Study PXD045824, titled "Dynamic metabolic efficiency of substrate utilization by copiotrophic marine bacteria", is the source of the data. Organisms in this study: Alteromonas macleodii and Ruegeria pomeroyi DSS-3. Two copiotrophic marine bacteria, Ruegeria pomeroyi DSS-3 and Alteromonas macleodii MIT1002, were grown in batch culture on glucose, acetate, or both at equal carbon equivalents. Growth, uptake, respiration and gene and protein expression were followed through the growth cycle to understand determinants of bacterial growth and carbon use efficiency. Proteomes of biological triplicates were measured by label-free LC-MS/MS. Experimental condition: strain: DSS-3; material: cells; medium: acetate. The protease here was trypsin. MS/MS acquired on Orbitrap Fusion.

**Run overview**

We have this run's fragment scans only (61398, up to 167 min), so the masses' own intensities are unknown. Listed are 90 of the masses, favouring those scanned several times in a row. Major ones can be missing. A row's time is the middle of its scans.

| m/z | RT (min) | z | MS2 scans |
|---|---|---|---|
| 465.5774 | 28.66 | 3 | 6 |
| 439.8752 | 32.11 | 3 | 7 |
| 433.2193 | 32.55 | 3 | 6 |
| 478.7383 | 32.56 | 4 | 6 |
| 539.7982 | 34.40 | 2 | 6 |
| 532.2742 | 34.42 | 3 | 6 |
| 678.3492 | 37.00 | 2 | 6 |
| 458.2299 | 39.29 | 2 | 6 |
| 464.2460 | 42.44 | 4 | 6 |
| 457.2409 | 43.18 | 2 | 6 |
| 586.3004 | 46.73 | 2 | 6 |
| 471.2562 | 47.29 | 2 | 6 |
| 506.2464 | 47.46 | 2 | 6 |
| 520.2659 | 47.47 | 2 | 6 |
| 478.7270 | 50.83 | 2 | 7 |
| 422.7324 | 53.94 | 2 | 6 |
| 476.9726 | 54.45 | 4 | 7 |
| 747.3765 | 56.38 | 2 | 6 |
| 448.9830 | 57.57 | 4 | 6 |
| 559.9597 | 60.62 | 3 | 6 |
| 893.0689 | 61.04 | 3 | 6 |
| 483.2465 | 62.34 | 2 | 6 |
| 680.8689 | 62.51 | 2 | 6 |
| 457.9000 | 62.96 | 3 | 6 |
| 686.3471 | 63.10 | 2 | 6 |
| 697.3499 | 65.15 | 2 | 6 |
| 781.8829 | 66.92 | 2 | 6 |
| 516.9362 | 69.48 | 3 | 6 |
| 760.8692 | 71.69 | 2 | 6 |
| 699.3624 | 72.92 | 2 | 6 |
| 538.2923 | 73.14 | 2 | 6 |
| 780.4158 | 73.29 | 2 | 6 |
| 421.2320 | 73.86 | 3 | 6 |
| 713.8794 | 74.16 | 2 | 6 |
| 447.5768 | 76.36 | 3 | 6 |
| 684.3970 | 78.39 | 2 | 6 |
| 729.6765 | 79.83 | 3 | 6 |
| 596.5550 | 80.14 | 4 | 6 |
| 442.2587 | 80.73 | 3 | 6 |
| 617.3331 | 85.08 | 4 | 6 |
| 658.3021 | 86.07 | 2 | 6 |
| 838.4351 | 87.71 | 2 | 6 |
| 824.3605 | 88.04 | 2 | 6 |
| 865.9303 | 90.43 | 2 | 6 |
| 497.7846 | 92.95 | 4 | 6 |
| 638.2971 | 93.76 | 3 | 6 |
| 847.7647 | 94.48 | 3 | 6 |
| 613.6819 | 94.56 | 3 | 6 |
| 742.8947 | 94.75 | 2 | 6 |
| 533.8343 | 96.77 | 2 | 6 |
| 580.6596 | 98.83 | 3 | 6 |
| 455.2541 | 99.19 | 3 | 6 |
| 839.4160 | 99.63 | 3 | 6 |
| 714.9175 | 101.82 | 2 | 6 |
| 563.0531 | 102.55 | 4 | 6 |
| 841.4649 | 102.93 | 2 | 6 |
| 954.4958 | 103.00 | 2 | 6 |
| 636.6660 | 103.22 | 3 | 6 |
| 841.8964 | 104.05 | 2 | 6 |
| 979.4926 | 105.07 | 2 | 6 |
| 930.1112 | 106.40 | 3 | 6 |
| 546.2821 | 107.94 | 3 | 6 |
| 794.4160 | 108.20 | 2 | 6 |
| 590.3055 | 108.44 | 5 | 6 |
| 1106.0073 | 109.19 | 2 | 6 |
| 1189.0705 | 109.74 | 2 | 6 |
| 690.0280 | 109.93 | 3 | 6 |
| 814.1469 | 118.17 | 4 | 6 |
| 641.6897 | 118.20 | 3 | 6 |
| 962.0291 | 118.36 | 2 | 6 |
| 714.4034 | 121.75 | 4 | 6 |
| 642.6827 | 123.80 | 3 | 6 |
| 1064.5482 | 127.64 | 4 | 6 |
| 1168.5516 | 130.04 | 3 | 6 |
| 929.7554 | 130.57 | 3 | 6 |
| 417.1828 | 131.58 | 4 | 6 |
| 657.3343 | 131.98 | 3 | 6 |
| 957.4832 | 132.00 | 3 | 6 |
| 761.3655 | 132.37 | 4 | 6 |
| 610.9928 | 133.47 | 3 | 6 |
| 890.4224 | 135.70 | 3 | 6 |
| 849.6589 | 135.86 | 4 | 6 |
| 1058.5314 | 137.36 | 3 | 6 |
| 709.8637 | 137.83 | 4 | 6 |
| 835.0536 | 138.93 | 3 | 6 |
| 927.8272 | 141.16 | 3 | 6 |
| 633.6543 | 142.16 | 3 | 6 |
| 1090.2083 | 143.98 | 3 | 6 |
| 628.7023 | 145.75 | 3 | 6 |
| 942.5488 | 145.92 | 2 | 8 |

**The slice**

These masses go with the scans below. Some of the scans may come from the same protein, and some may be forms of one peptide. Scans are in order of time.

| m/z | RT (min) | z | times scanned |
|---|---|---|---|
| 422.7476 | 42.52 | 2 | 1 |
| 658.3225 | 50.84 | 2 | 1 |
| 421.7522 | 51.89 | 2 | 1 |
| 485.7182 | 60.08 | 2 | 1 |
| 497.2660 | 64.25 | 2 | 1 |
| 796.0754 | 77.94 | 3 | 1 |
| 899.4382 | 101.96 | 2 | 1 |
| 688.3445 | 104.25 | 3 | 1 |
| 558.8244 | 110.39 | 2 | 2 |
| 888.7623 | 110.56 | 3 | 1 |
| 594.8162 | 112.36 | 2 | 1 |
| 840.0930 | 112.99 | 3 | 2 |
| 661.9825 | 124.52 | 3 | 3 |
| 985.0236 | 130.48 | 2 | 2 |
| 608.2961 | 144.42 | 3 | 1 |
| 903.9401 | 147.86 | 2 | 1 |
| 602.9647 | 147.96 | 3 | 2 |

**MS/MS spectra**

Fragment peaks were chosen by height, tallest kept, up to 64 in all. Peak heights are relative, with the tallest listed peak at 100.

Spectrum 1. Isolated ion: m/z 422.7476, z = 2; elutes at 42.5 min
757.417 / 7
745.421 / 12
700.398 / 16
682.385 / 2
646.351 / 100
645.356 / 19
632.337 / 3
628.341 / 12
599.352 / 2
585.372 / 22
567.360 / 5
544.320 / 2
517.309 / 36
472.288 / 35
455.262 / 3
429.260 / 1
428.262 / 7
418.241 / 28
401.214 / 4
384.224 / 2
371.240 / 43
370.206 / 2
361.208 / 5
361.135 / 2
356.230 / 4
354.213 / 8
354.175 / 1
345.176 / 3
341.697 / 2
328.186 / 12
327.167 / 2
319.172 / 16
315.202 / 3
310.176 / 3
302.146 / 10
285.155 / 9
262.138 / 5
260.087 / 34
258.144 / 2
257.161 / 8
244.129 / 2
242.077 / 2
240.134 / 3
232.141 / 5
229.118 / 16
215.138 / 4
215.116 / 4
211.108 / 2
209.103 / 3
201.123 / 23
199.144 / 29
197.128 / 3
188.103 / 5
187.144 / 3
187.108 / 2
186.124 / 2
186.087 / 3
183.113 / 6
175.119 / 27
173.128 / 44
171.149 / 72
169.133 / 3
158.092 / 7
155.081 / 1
Candidate: VVEVVSGR - high
From: Beta-lactamase (SPO1960, Q5LS10)
Annotation: 175.119 y1; 232.141 y2; 319.172 y3; 418.241 y4; 517.309 y5; 646.351 y6; 745.421 y7; 199.144 b2; 328.186 b3; 158.092 y1-NH3; 215.116 y2-NH3; 302.146 y3-NH3; 401.214 y4-NH3; 628.341 y6-H2O; 310.176 b3-H2O; 171.149 a2; 187.108 internal-VS; 201.123 internal-VE-CO; 211.108 internal-VE-H2O; 229.118 internal-VE; 244.129 internal-VSG
Probable second peptide in the scan: SGDLTPVR/2 at m/z 422.73, with 260.087 b3; 371.240 y3; 472.288 y4; 585.372 y5; 700.398 y6; 757.417 y7

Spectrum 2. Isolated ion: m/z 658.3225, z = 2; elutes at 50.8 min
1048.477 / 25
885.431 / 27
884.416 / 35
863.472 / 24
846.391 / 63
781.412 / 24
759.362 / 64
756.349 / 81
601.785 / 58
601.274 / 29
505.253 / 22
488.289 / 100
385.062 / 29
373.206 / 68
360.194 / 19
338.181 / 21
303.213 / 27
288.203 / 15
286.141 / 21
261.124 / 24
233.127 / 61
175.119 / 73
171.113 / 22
Candidate: IGPYQGGHGC(cam)LR isolated at M+1 - high
From: GAF domain-containing protein (SPO3405, Q5LN07)
Annotation: 175.119 y1; 288.203 y2; 505.253 y4; 756.349 y7; 884.416 y8; 601.274 y11++; 171.113 b2

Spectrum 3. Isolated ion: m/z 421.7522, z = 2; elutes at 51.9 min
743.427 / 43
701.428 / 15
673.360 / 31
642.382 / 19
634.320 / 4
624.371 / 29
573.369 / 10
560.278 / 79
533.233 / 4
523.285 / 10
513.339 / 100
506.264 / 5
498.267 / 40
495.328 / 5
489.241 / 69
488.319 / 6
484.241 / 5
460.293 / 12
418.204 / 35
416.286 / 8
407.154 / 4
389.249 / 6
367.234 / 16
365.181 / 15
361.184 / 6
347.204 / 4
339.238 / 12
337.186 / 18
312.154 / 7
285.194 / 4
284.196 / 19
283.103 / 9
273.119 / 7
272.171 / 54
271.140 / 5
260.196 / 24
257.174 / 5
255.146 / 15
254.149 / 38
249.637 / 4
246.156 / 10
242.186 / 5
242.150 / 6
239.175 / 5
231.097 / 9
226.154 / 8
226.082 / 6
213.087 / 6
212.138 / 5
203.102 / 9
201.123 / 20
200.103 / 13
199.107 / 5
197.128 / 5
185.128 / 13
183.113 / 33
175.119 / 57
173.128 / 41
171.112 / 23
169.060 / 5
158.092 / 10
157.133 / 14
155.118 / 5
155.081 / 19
Candidate: VTEPGVLK - high
From: GAF domain-containing protein (SPO3405, Q5LN07)
Annotation: 260.196 y2; 416.286 y4; 513.339 y5; 257.174 y5++; 642.382 y6; 743.427 y7; 201.123 b2; 484.241 b5; 242.186 y2-H2O; 624.371 y6-H2O; 183.113 b2-H2O; 312.154 b3-H2O; 173.128 a2; 254.149 internal-PGV; 367.234 internal-PGVL

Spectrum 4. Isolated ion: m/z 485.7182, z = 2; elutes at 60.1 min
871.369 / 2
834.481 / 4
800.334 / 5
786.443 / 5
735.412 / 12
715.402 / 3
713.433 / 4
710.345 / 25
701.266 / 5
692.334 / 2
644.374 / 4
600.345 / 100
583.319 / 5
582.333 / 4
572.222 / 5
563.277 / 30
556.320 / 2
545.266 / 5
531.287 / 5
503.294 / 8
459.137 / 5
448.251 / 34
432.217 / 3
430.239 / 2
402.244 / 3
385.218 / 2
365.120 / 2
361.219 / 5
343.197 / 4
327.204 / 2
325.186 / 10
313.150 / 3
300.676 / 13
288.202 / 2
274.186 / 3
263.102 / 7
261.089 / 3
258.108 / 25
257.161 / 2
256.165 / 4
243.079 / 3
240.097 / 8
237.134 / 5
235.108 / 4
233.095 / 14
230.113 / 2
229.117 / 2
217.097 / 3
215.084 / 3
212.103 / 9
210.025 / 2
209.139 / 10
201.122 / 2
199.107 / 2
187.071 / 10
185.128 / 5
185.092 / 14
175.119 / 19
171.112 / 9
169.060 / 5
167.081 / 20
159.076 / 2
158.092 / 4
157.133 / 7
Candidate: EMFDSSVR - high
From: Glutathione-regulated potassium-efflux system protein (SPO1424, Q5LTJ0)
Annotation: 175.119 y1; 274.186 y2; 361.219 y3; 448.251 y4; 563.277 y5; 710.345 y6; 261.089 b2; 158.092 y1-NH3; 257.161 y2-NH3; 430.239 y4-H2O; 545.266 y5-H2O; 692.334 y6-H2O; 243.079 b2-H2O; 233.095 a2
Probable second peptide in the scan: EGAIPTNLR/2 at m/z 485.77, with 187.071 b2; 258.108 b3; 288.202 y2; 402.244 y3; 503.294 y4; 600.345 y5; 713.433 y6

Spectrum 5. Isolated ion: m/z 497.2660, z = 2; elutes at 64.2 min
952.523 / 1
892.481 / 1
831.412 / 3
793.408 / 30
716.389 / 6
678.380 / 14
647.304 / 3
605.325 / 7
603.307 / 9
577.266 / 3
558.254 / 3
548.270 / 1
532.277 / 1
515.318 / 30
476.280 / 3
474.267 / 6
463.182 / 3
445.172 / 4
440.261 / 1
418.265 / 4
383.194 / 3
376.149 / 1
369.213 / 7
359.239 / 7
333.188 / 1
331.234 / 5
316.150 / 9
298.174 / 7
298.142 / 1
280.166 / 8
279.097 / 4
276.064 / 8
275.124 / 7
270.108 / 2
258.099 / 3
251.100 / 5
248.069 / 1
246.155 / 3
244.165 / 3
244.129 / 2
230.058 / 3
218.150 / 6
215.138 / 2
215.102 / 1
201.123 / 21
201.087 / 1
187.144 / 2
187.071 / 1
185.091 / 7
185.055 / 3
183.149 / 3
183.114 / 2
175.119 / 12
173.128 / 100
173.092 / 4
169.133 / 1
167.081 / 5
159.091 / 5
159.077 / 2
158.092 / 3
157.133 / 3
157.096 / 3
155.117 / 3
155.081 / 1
Candidate: TVDYPSLAK - high
From: GAF domain-containing protein (SPO3405, Q5LN07)
Annotation: 218.150 y2; 331.234 y3; 418.265 y4; 515.318 y5; 678.380 y6; 793.408 y7; 892.481 y8; 201.123 b2; 316.150 b3; 183.114 b2-H2O; 298.142 b3-H2O; 558.254 b5-H2O; 173.128 a2; 157.096 internal-PS-CO; 167.081 internal-PS-H2O; 185.091 internal-PS; 215.102 internal-VD; 251.100 internal-DY-CO; 279.097 internal-DY; 280.166 internal-PSL-H2O; 298.174 internal-PSL; 369.213 internal-PSLA; 376.149 internal-DYP; 463.182 internal-DYPS

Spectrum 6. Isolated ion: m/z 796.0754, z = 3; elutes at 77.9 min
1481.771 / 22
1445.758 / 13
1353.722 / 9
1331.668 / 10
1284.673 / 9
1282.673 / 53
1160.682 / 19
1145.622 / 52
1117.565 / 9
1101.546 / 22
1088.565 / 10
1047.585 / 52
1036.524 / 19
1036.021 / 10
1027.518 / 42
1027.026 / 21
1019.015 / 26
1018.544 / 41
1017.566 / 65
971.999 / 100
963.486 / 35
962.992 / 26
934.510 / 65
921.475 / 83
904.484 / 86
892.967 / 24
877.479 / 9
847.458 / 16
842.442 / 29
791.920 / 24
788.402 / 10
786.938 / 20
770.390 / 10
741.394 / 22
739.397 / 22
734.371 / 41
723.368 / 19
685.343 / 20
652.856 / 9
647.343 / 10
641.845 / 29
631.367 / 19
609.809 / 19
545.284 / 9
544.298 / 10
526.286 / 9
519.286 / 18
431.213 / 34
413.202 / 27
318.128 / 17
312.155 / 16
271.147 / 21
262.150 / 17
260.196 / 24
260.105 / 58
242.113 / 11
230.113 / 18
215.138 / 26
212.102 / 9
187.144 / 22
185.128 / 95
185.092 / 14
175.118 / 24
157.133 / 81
Candidate: ALMQTGTTTGAAHQLGLSQSAVSR - high
From: Transcriptional regulator, LysR family (SPO1541, Q5LT73)
Annotation: 175.118 y1; 262.150 y2; 519.286 y5; 647.343 y6; 734.371 y7; 847.458 y8; 904.484 y9; 1017.566 y10; 1145.622 y11; 1282.673 y12; 641.845 y12++; 1353.722 y13; 1481.771 y15; 741.394 y15++; 791.920 y16++; 842.442 y17++; 892.967 y18++; 921.475 y19++; 971.999 y20++; 1036.021 y21++; 1101.546 y22++; 185.128 b2; 770.390 b16++; 962.992 y20-H2O++; 963.486 y20-NH3++; 1027.026 y21-H2O++; 1027.518 y21-NH3++; 157.133 a2; 212.102 internal-QT-H2O; 230.113 internal-QT; 260.105 internal-MQ; 1036.524 y21++ isotope
Probable second peptide in the scan: ITDTLLGHEHTLLK/2 at m/z 795.95, with 215.138 b2; 260.196 y2; 431.213 b4; 544.298 b5; 934.510 y8; 1047.585 y9; 1117.565 b10; 1160.682 y10

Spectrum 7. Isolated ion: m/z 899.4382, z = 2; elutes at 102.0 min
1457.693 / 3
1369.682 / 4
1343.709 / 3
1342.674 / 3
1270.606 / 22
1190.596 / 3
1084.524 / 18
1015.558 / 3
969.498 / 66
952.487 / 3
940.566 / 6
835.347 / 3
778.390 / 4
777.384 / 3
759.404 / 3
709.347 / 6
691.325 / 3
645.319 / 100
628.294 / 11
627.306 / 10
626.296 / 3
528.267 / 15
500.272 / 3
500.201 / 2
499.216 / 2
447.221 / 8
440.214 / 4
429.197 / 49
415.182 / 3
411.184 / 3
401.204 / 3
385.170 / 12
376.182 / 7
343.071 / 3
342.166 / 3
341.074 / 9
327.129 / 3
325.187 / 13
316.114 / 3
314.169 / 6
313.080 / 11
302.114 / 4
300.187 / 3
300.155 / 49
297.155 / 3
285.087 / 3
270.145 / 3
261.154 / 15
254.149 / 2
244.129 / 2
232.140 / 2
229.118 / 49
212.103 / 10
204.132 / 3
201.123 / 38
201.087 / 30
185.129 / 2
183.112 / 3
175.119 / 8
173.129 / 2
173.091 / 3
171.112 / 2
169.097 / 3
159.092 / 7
Candidate: DLAEVWDPNIPTADNK - high
From: Glutathione-regulated potassium-efflux system protein (SPO1424, Q5LTJ0)
Annotation: 261.154 y2; 376.182 y3; 447.221 y4; 645.319 y6; 969.498 y9; 1084.524 y10; 1270.606 y11; 1369.682 y12; 229.118 b2; 300.155 b3; 429.197 b4; 528.267 b5; 244.129 y2-NH3; 627.306 y6-H2O; 628.294 y6-NH3; 411.184 b4-H2O; 201.123 a2; 401.204 a4; 500.272 a5; 173.091 internal-TA; 185.129 internal-LA; 201.087 internal-AE; 212.103 internal-PN; 270.145 internal-PTA; 302.114 internal-WD; 314.169 internal-LAE; 325.187 internal-PNI; 327.129 internal-DPN; 385.170 internal-PTAD; 440.214 internal-DPNI; 499.216 internal-PTADN; 159.092 imm. W

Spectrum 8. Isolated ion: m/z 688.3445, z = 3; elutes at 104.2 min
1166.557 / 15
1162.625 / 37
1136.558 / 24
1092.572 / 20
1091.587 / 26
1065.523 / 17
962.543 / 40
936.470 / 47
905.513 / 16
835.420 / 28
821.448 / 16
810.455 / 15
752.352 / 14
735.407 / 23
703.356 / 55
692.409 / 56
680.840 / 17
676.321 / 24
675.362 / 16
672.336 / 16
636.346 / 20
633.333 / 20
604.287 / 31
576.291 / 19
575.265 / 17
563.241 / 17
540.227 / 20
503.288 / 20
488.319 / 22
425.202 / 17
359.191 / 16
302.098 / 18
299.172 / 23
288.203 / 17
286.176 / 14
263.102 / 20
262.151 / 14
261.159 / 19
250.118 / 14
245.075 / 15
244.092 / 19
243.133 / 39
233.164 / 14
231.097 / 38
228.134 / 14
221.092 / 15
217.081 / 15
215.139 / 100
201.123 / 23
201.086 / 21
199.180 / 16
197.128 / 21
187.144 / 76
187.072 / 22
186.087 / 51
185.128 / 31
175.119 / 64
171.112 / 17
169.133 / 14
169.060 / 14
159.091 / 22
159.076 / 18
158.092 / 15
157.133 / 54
Candidate: FTAHFVPPTEDEGFTLVR - high
From: Cell division protein ZipA (SPO1053, Q5LUK1)
Annotation: 175.119 y1; 488.319 y4; 692.409 y6; 821.448 y7; 936.470 y8; 1065.523 y9; 1166.557 y10; 680.840 y12++; 604.287 b5; 703.356 b6; 158.092 y1-NH3; 576.291 a5; 675.362 a6; 302.098 internal-DEG; 425.202 internal-PPTE; 540.227 internal-PPTED

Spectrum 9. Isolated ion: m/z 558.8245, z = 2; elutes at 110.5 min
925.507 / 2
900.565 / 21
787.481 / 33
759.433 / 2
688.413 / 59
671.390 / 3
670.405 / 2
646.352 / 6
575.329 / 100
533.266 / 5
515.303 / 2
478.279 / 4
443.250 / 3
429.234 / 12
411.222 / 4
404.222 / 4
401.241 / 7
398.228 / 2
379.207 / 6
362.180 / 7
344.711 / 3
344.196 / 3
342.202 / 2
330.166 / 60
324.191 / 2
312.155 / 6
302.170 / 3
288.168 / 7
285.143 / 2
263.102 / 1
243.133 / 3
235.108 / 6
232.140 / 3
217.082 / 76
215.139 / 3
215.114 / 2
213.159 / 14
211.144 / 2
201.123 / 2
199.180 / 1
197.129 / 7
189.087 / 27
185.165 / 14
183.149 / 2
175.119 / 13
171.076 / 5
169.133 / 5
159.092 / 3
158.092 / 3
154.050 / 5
Candidate: SELVLPVFGR - high
From: GAF domain-containing protein (SPO3405, Q5LN07)
Annotation: 175.119 y1; 232.140 y2; 379.207 y3; 478.279 y4; 575.329 y5; 288.168 y5++; 688.413 y6; 344.711 y6++; 787.481 y7; 900.565 y8; 515.303 y9++; 217.082 b2; 330.166 b3; 429.234 b4; 158.092 y1-NH3; 215.114 y2-NH3; 362.180 y3-NH3; 671.390 y6-NH3; 312.155 b3-H2O; 411.222 b4-H2O; 189.087 a2; 302.170 a3; 401.241 a4; 169.133 internal-PV-CO; 183.149 internal-LP-CO; 185.165 internal-LV-CO; 197.129 internal-PV; 211.144 internal-LP; 213.159 internal-LV; 215.139 internal-EL-CO; 243.133 internal-EL; 324.191 internal-ELV-H2O; 342.202 internal-ELV; 344.196 internal-PVF

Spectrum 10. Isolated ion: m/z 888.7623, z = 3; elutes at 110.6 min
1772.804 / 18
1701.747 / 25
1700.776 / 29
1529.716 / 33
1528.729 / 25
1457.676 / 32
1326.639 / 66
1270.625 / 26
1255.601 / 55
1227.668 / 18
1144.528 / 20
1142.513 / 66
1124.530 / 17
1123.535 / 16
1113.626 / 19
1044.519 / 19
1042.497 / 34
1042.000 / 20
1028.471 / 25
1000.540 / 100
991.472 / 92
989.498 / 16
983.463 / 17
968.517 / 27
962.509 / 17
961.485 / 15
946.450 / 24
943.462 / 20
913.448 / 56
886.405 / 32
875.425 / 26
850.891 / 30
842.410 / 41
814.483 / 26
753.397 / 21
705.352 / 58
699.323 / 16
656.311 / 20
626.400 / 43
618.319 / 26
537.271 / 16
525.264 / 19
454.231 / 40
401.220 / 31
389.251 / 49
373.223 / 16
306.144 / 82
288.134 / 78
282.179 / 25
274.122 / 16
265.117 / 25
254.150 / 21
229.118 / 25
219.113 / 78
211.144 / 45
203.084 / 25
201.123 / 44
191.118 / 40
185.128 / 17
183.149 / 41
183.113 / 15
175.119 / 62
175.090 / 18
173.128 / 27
Candidate: FASLYTPLAGDAMALNDAHSGGDTLR - high
From: Beta-lactamase (SPO1960, Q5LS10)
Annotation: 175.119 y1; 389.251 y3; 618.319 y6; 705.352 y7; 842.410 y8; 913.448 y9; 1028.471 y10; 1142.513 y11; 1255.601 y12; 1326.639 y13; 1457.676 y14; 1528.729 y15; 1700.776 y17; 850.891 y17++; 886.405 y18++; 991.472 y20++; 1042.000 y21++; 1123.535 y22++; 219.113 b2; 306.144 b3; 288.134 b3-H2O; 401.220 b4-H2O; 191.118 a2; 173.128 internal-SL-CO; 175.090 internal-AM-CO; 183.113 internal-SL-H2O; 183.149 internal-PL-CO; 201.123 internal-SL; 203.084 internal-AM; 211.144 internal-PL; 265.117 internal-YT; 274.122 internal-AMA; 282.179 internal-PLA; 454.231 internal-PLAGD; 525.264 internal-PLAGDA; 1042.497 y21++ isotope
Probable second peptide in the scan: AIKVGGNYGEVFAQNIGESTPIGLAR/3 at m/z 887.80, with 185.128 b2; 626.400 y6; 814.483 y8; 989.498 b10; 1000.540 y10; 1113.626 y11; 1227.668 y12

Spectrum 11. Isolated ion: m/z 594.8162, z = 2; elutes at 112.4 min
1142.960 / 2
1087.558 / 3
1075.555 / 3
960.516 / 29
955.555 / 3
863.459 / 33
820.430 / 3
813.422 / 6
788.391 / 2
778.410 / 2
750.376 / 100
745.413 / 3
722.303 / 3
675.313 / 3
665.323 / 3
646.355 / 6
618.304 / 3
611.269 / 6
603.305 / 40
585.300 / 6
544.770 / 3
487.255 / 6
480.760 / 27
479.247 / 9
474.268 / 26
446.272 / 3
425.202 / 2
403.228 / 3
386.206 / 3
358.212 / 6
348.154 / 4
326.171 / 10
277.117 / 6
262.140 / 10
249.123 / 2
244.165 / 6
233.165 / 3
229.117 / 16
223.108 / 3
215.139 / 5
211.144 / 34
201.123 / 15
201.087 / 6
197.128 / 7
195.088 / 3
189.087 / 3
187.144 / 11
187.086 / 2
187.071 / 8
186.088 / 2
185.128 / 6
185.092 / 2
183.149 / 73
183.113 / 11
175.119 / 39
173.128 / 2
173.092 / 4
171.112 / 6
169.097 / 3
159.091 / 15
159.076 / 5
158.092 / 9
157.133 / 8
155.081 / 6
Candidate: LDPLFEALDR - high
From: Transcriptional regulator, LysR family (SPO1541, Q5LT73)
Annotation: 175.119 y1; 403.228 y3; 474.268 y4; 603.305 y5; 750.376 y6; 863.459 y7; 960.516 y8; 480.760 y8++; 1075.555 y9; 229.117 b2; 326.171 b3; 158.092 y1-NH3; 386.206 y3-NH3; 585.300 y5-H2O; 201.123 a2; 157.133 internal-AL-CO; 173.092 internal-EA-CO; 183.149 internal-PL-CO; 185.128 internal-AL; 201.087 internal-EA; 211.144 internal-PL; 249.123 internal-FE-CO; 277.117 internal-FE; 348.154 internal-FEA; 358.212 internal-PLF; 487.255 internal-PLFE

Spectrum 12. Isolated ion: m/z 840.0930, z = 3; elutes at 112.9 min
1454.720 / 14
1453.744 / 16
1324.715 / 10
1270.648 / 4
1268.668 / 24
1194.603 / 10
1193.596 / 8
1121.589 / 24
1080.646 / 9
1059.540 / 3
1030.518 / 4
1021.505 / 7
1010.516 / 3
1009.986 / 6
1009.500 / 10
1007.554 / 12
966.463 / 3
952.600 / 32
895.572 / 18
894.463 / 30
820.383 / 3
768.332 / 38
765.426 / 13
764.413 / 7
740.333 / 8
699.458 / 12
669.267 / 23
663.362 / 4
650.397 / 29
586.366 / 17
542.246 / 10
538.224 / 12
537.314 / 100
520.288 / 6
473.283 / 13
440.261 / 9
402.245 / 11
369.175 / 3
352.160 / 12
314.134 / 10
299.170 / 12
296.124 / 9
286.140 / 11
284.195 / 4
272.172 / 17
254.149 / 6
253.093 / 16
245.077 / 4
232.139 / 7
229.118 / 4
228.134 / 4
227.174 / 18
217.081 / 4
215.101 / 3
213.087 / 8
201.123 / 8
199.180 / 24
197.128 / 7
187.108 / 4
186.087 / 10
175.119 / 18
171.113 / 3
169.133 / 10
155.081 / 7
Candidate: DHVADMVPDTIDEQGPVIIAGIGR - high
From: Glutathione-regulated potassium-efflux system protein (SPO1424, Q5LTJ0)
Annotation: 175.119 y1; 232.139 y2; 402.245 y4; 473.283 y5; 586.366 y6; 895.572 y9; 952.600 y10; 1080.646 y11; 1324.715 y13; 253.093 b2; 352.160 b3; 538.224 b5; 669.267 b6; 768.332 b7; 1193.596 y23-NH3++; 740.333 a7; 228.134 internal-GIG; 254.149 internal-GPV; 286.140 internal-VAD; 296.124 internal-PDT-H2O; 299.170 internal-AGIG; 314.134 internal-PDT; 542.246 internal-PDTID
Probable second peptide in the scan: ILGQFNLEDIPPAPR/2 at m/z 840.46, with 227.174 b2; 272.172 y2; 284.195 b3; 440.261 y4; 537.314 y5; 650.397 y6; 765.426 y7; 894.463 y8; 1007.554 y9; 1030.518 b9; 1121.589 y10; 1268.668 y11; 1453.744 y13

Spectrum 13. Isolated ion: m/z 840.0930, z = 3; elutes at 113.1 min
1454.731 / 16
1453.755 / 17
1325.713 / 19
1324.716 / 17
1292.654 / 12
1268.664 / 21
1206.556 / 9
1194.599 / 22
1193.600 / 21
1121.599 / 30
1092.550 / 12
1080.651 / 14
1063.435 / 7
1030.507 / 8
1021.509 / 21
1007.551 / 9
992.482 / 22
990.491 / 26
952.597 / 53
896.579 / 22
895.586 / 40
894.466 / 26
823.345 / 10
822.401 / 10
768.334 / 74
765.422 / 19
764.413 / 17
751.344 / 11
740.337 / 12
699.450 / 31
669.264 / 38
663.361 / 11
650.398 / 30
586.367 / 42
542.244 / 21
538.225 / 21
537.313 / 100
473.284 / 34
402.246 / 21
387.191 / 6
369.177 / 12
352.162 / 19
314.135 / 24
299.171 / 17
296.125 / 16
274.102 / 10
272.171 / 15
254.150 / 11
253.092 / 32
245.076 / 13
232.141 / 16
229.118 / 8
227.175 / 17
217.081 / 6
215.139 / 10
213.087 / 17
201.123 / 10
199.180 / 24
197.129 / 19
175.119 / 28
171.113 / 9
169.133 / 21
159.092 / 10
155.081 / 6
The same precursor as scan 12 and at about the same time. Recurring here: scan 12's y1, y2, y4, y5, y6, y10, y11 and y13.
Candidate: DHVADMVPDTIDEQGPVIIAGIGR - high
From: Glutathione-regulated potassium-efflux system protein (SPO1424, Q5LTJ0)
Annotation: 175.119 y1; 232.141 y2; 402.246 y4; 473.284 y5; 586.367 y6; 699.450 y7; 952.597 y10; 1080.651 y11; 1324.716 y13; 253.092 b2; 352.162 b3; 538.225 b5; 669.264 b6; 768.334 b7; 1193.600 y23-NH3++; 740.337 a7; 254.150 internal-GPV; 296.125 internal-PDT-H2O; 299.171 internal-AGIG; 314.135 internal-PDT; 542.244 internal-PDTID; 1325.713 y13 isotope
Probable second peptide in the scan: ILGQFNLEDIPPAPR/2 at m/z 840.46, with 227.175 b2; 272.171 y2; 537.313 y5; 650.398 y6; 765.422 y7; 894.466 y8; 1007.551 y9; 1121.599 y10; 1268.664 y11

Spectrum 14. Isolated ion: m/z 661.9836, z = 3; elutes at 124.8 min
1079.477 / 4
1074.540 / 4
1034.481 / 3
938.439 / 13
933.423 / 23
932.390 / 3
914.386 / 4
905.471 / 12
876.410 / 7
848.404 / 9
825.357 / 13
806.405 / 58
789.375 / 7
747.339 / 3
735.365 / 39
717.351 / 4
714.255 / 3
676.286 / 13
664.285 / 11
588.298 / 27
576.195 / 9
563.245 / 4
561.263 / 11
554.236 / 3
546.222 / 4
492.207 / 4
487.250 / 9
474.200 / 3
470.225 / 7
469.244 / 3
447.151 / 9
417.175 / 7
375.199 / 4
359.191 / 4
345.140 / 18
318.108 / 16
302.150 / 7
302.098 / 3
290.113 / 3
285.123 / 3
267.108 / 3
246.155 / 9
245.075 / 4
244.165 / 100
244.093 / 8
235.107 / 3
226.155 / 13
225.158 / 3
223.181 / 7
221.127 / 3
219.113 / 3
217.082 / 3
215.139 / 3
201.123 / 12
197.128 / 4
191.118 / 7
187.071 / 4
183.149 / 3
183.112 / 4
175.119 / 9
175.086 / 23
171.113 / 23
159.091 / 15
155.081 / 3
Candidate: HETWVDGLLGSLDADEAR - high
From: Transcriptional regulator, MarR family (SPOA0405, Q5LKH6)
Annotation: 175.119 y1; 246.155 y2; 375.199 y3; 561.263 y5; 676.286 y6; 789.375 y7; 876.410 y8; 933.423 y9; 267.108 b2; 554.236 b4; 825.357 b7; 938.439 b8; 159.091 imm. W

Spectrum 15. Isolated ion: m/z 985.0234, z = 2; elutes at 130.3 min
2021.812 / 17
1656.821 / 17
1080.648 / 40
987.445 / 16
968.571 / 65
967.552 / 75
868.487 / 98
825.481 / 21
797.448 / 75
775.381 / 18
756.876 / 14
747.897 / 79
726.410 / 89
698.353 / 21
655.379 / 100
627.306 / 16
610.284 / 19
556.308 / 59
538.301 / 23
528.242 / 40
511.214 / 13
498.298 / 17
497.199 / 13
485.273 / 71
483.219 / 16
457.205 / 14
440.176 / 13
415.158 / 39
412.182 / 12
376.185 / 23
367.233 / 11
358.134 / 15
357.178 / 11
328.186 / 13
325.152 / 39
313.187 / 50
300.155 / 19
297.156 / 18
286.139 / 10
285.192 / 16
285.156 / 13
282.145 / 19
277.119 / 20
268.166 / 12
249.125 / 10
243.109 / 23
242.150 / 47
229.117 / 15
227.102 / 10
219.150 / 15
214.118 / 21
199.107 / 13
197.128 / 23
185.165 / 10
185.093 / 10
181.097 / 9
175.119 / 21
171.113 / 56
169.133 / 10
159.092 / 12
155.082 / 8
Candidate: not identified

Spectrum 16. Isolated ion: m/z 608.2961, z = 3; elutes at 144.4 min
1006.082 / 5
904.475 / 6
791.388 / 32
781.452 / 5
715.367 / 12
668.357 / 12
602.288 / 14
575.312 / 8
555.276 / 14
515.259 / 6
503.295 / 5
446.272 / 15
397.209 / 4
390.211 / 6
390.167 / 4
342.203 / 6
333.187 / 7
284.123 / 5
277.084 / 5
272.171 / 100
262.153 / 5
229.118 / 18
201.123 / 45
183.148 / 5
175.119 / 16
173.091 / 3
Candidate: DLETALM(ox)ELSEELASR - high
From: Glutathione-regulated potassium-efflux system protein (SPO1424, Q5LTJ0)
Annotation: 175.119 y1; 262.153 y2; 333.187 y3; 446.272 y4; 575.312 y5; 791.388 y7; 904.475 y8; 229.118 b2; 201.123 a2; 602.288 prec-H2O+++; 173.091 internal-TA; 277.084 internal-M(ox)E; 390.167 internal-LM(ox)E

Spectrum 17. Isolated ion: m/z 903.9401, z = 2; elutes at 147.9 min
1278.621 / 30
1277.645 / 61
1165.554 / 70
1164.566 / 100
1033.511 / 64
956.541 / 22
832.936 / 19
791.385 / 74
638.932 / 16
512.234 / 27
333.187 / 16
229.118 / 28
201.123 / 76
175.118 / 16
Against scan 16, this peptide measures about 16.00 Da lighter. The peaks in common include scan 16's b2, y1, y3 and y7.
Candidate: DLETALMELSEELASR - fairly high
From: Glutathione-regulated potassium-efflux system protein (SPO1424, Q5LTJ0)
Annotation: 175.118 y1; 333.187 y3; 791.385 y7; 1033.511 y9; 1164.566 y10; 1277.645 y11; 229.118 b2; 512.234 b5-H2O; 201.123 a2

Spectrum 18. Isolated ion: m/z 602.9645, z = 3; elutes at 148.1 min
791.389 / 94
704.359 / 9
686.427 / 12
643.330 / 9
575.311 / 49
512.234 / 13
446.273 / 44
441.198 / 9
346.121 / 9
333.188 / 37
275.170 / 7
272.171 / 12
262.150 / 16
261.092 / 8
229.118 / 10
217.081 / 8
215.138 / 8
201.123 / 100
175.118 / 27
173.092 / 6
The same neutral mass as scan 17, in a different charge state and at about the same time. The peaks in common include scan 17's b2, y1, y3 and y7.
Candidate: DLETALMELSEELASR - high
From: Glutathione-regulated potassium-efflux system protein (SPO1424, Q5LTJ0)
Annotation: 175.118 y1; 262.150 y2; 333.188 y3; 446.273 y4; 575.311 y5; 704.359 y6; 791.389 y7; 229.118 b2; 643.330 b6; 441.198 b4-H2O; 512.234 b5-H2O; 201.123 a2; 173.092 internal-TA; 217.081 internal-SE; 261.092 internal-ME

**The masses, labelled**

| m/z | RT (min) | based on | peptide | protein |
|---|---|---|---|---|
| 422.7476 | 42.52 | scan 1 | VVEVVSGR | Beta-lactamase (Q5LS10) |
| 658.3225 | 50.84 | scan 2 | IGPYQGGHGC(cam)LR isolated at M+1 | GAF domain-containing protein (Q5LN07) |
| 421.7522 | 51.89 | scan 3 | VTEPGVLK | GAF domain-containing protein (Q5LN07) |
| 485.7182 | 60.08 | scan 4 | EMFDSSVR | Glutathione-regulated potassium-efflux system protein (Q5LTJ0) |
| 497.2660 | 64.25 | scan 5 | TVDYPSLAK | GAF domain-containing protein (Q5LN07) |
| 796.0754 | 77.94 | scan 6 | ALMQTGTTTGAAHQLGLSQSAVSR | Transcriptional regulator, LysR family (Q5LT73) |
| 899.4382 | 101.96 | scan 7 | DLAEVWDPNIPTADNK | Glutathione-regulated potassium-efflux system protein (Q5LTJ0) |
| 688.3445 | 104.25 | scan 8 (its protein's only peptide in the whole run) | FTAHFVPPTEDEGFTLVR | Cell division protein ZipA (Q5LUK1) (rests on one peptide) |
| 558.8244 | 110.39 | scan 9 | SELVLPVFGR | GAF domain-containing protein (Q5LN07) |
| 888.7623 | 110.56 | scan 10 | FASLYTPLAGDAMALNDAHSGGDTLR | Beta-lactamase (Q5LS10) |
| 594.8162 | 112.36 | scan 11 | LDPLFEALDR | Transcriptional regulator, LysR family (Q5LT73) |
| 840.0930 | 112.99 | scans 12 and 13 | DHVADMVPDTIDEQGPVIIAGIGR | Glutathione-regulated potassium-efflux system protein (Q5LTJ0) |
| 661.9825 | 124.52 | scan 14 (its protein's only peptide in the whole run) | HETWVDGLLGSLDADEAR | Transcriptional regulator, MarR family (Q5LKH6) (rests on one peptide) |
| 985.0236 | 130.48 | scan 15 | unassigned | - |
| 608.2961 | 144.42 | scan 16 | DLETALM(ox)ELSEELASR | Glutathione-regulated potassium-efflux system protein (Q5LTJ0) |
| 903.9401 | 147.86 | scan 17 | DLETALMELSEELASR | Glutathione-regulated potassium-efflux system protein (Q5LTJ0) |
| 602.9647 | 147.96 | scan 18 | DLETALMELSEELASR | Glutathione-regulated potassium-efflux system protein (Q5LTJ0) |

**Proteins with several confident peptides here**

- Scans 1 and 10: 2 peptides of Beta-lactamase (SPO1960, Q5LS10). These scans cover residues 195-202 and 233-258 of its 411 residues.
- Scans 2, 3, 5 and 9: 4 peptides of GAF domain-containing protein (SPO3405, Q5LN07). These scans cover residues 2-10, 48-67 and 105-114 of its 150 residues.
- Scans 4, 7, 12, 13, 16, 17 and 18: 4 peptides of Glutathione-regulated potassium-efflux system protein (SPO1424, Q5LTJ0). These scans cover residues 410-433, 541-548, 581-596 and 608-623 of its 626 residues.
- Scans 6 and 11: 2 peptides of Transcriptional regulator, LysR family (SPO1541, Q5LT73). These scans cover residues 18-41 and 75-84 of its 303 residues.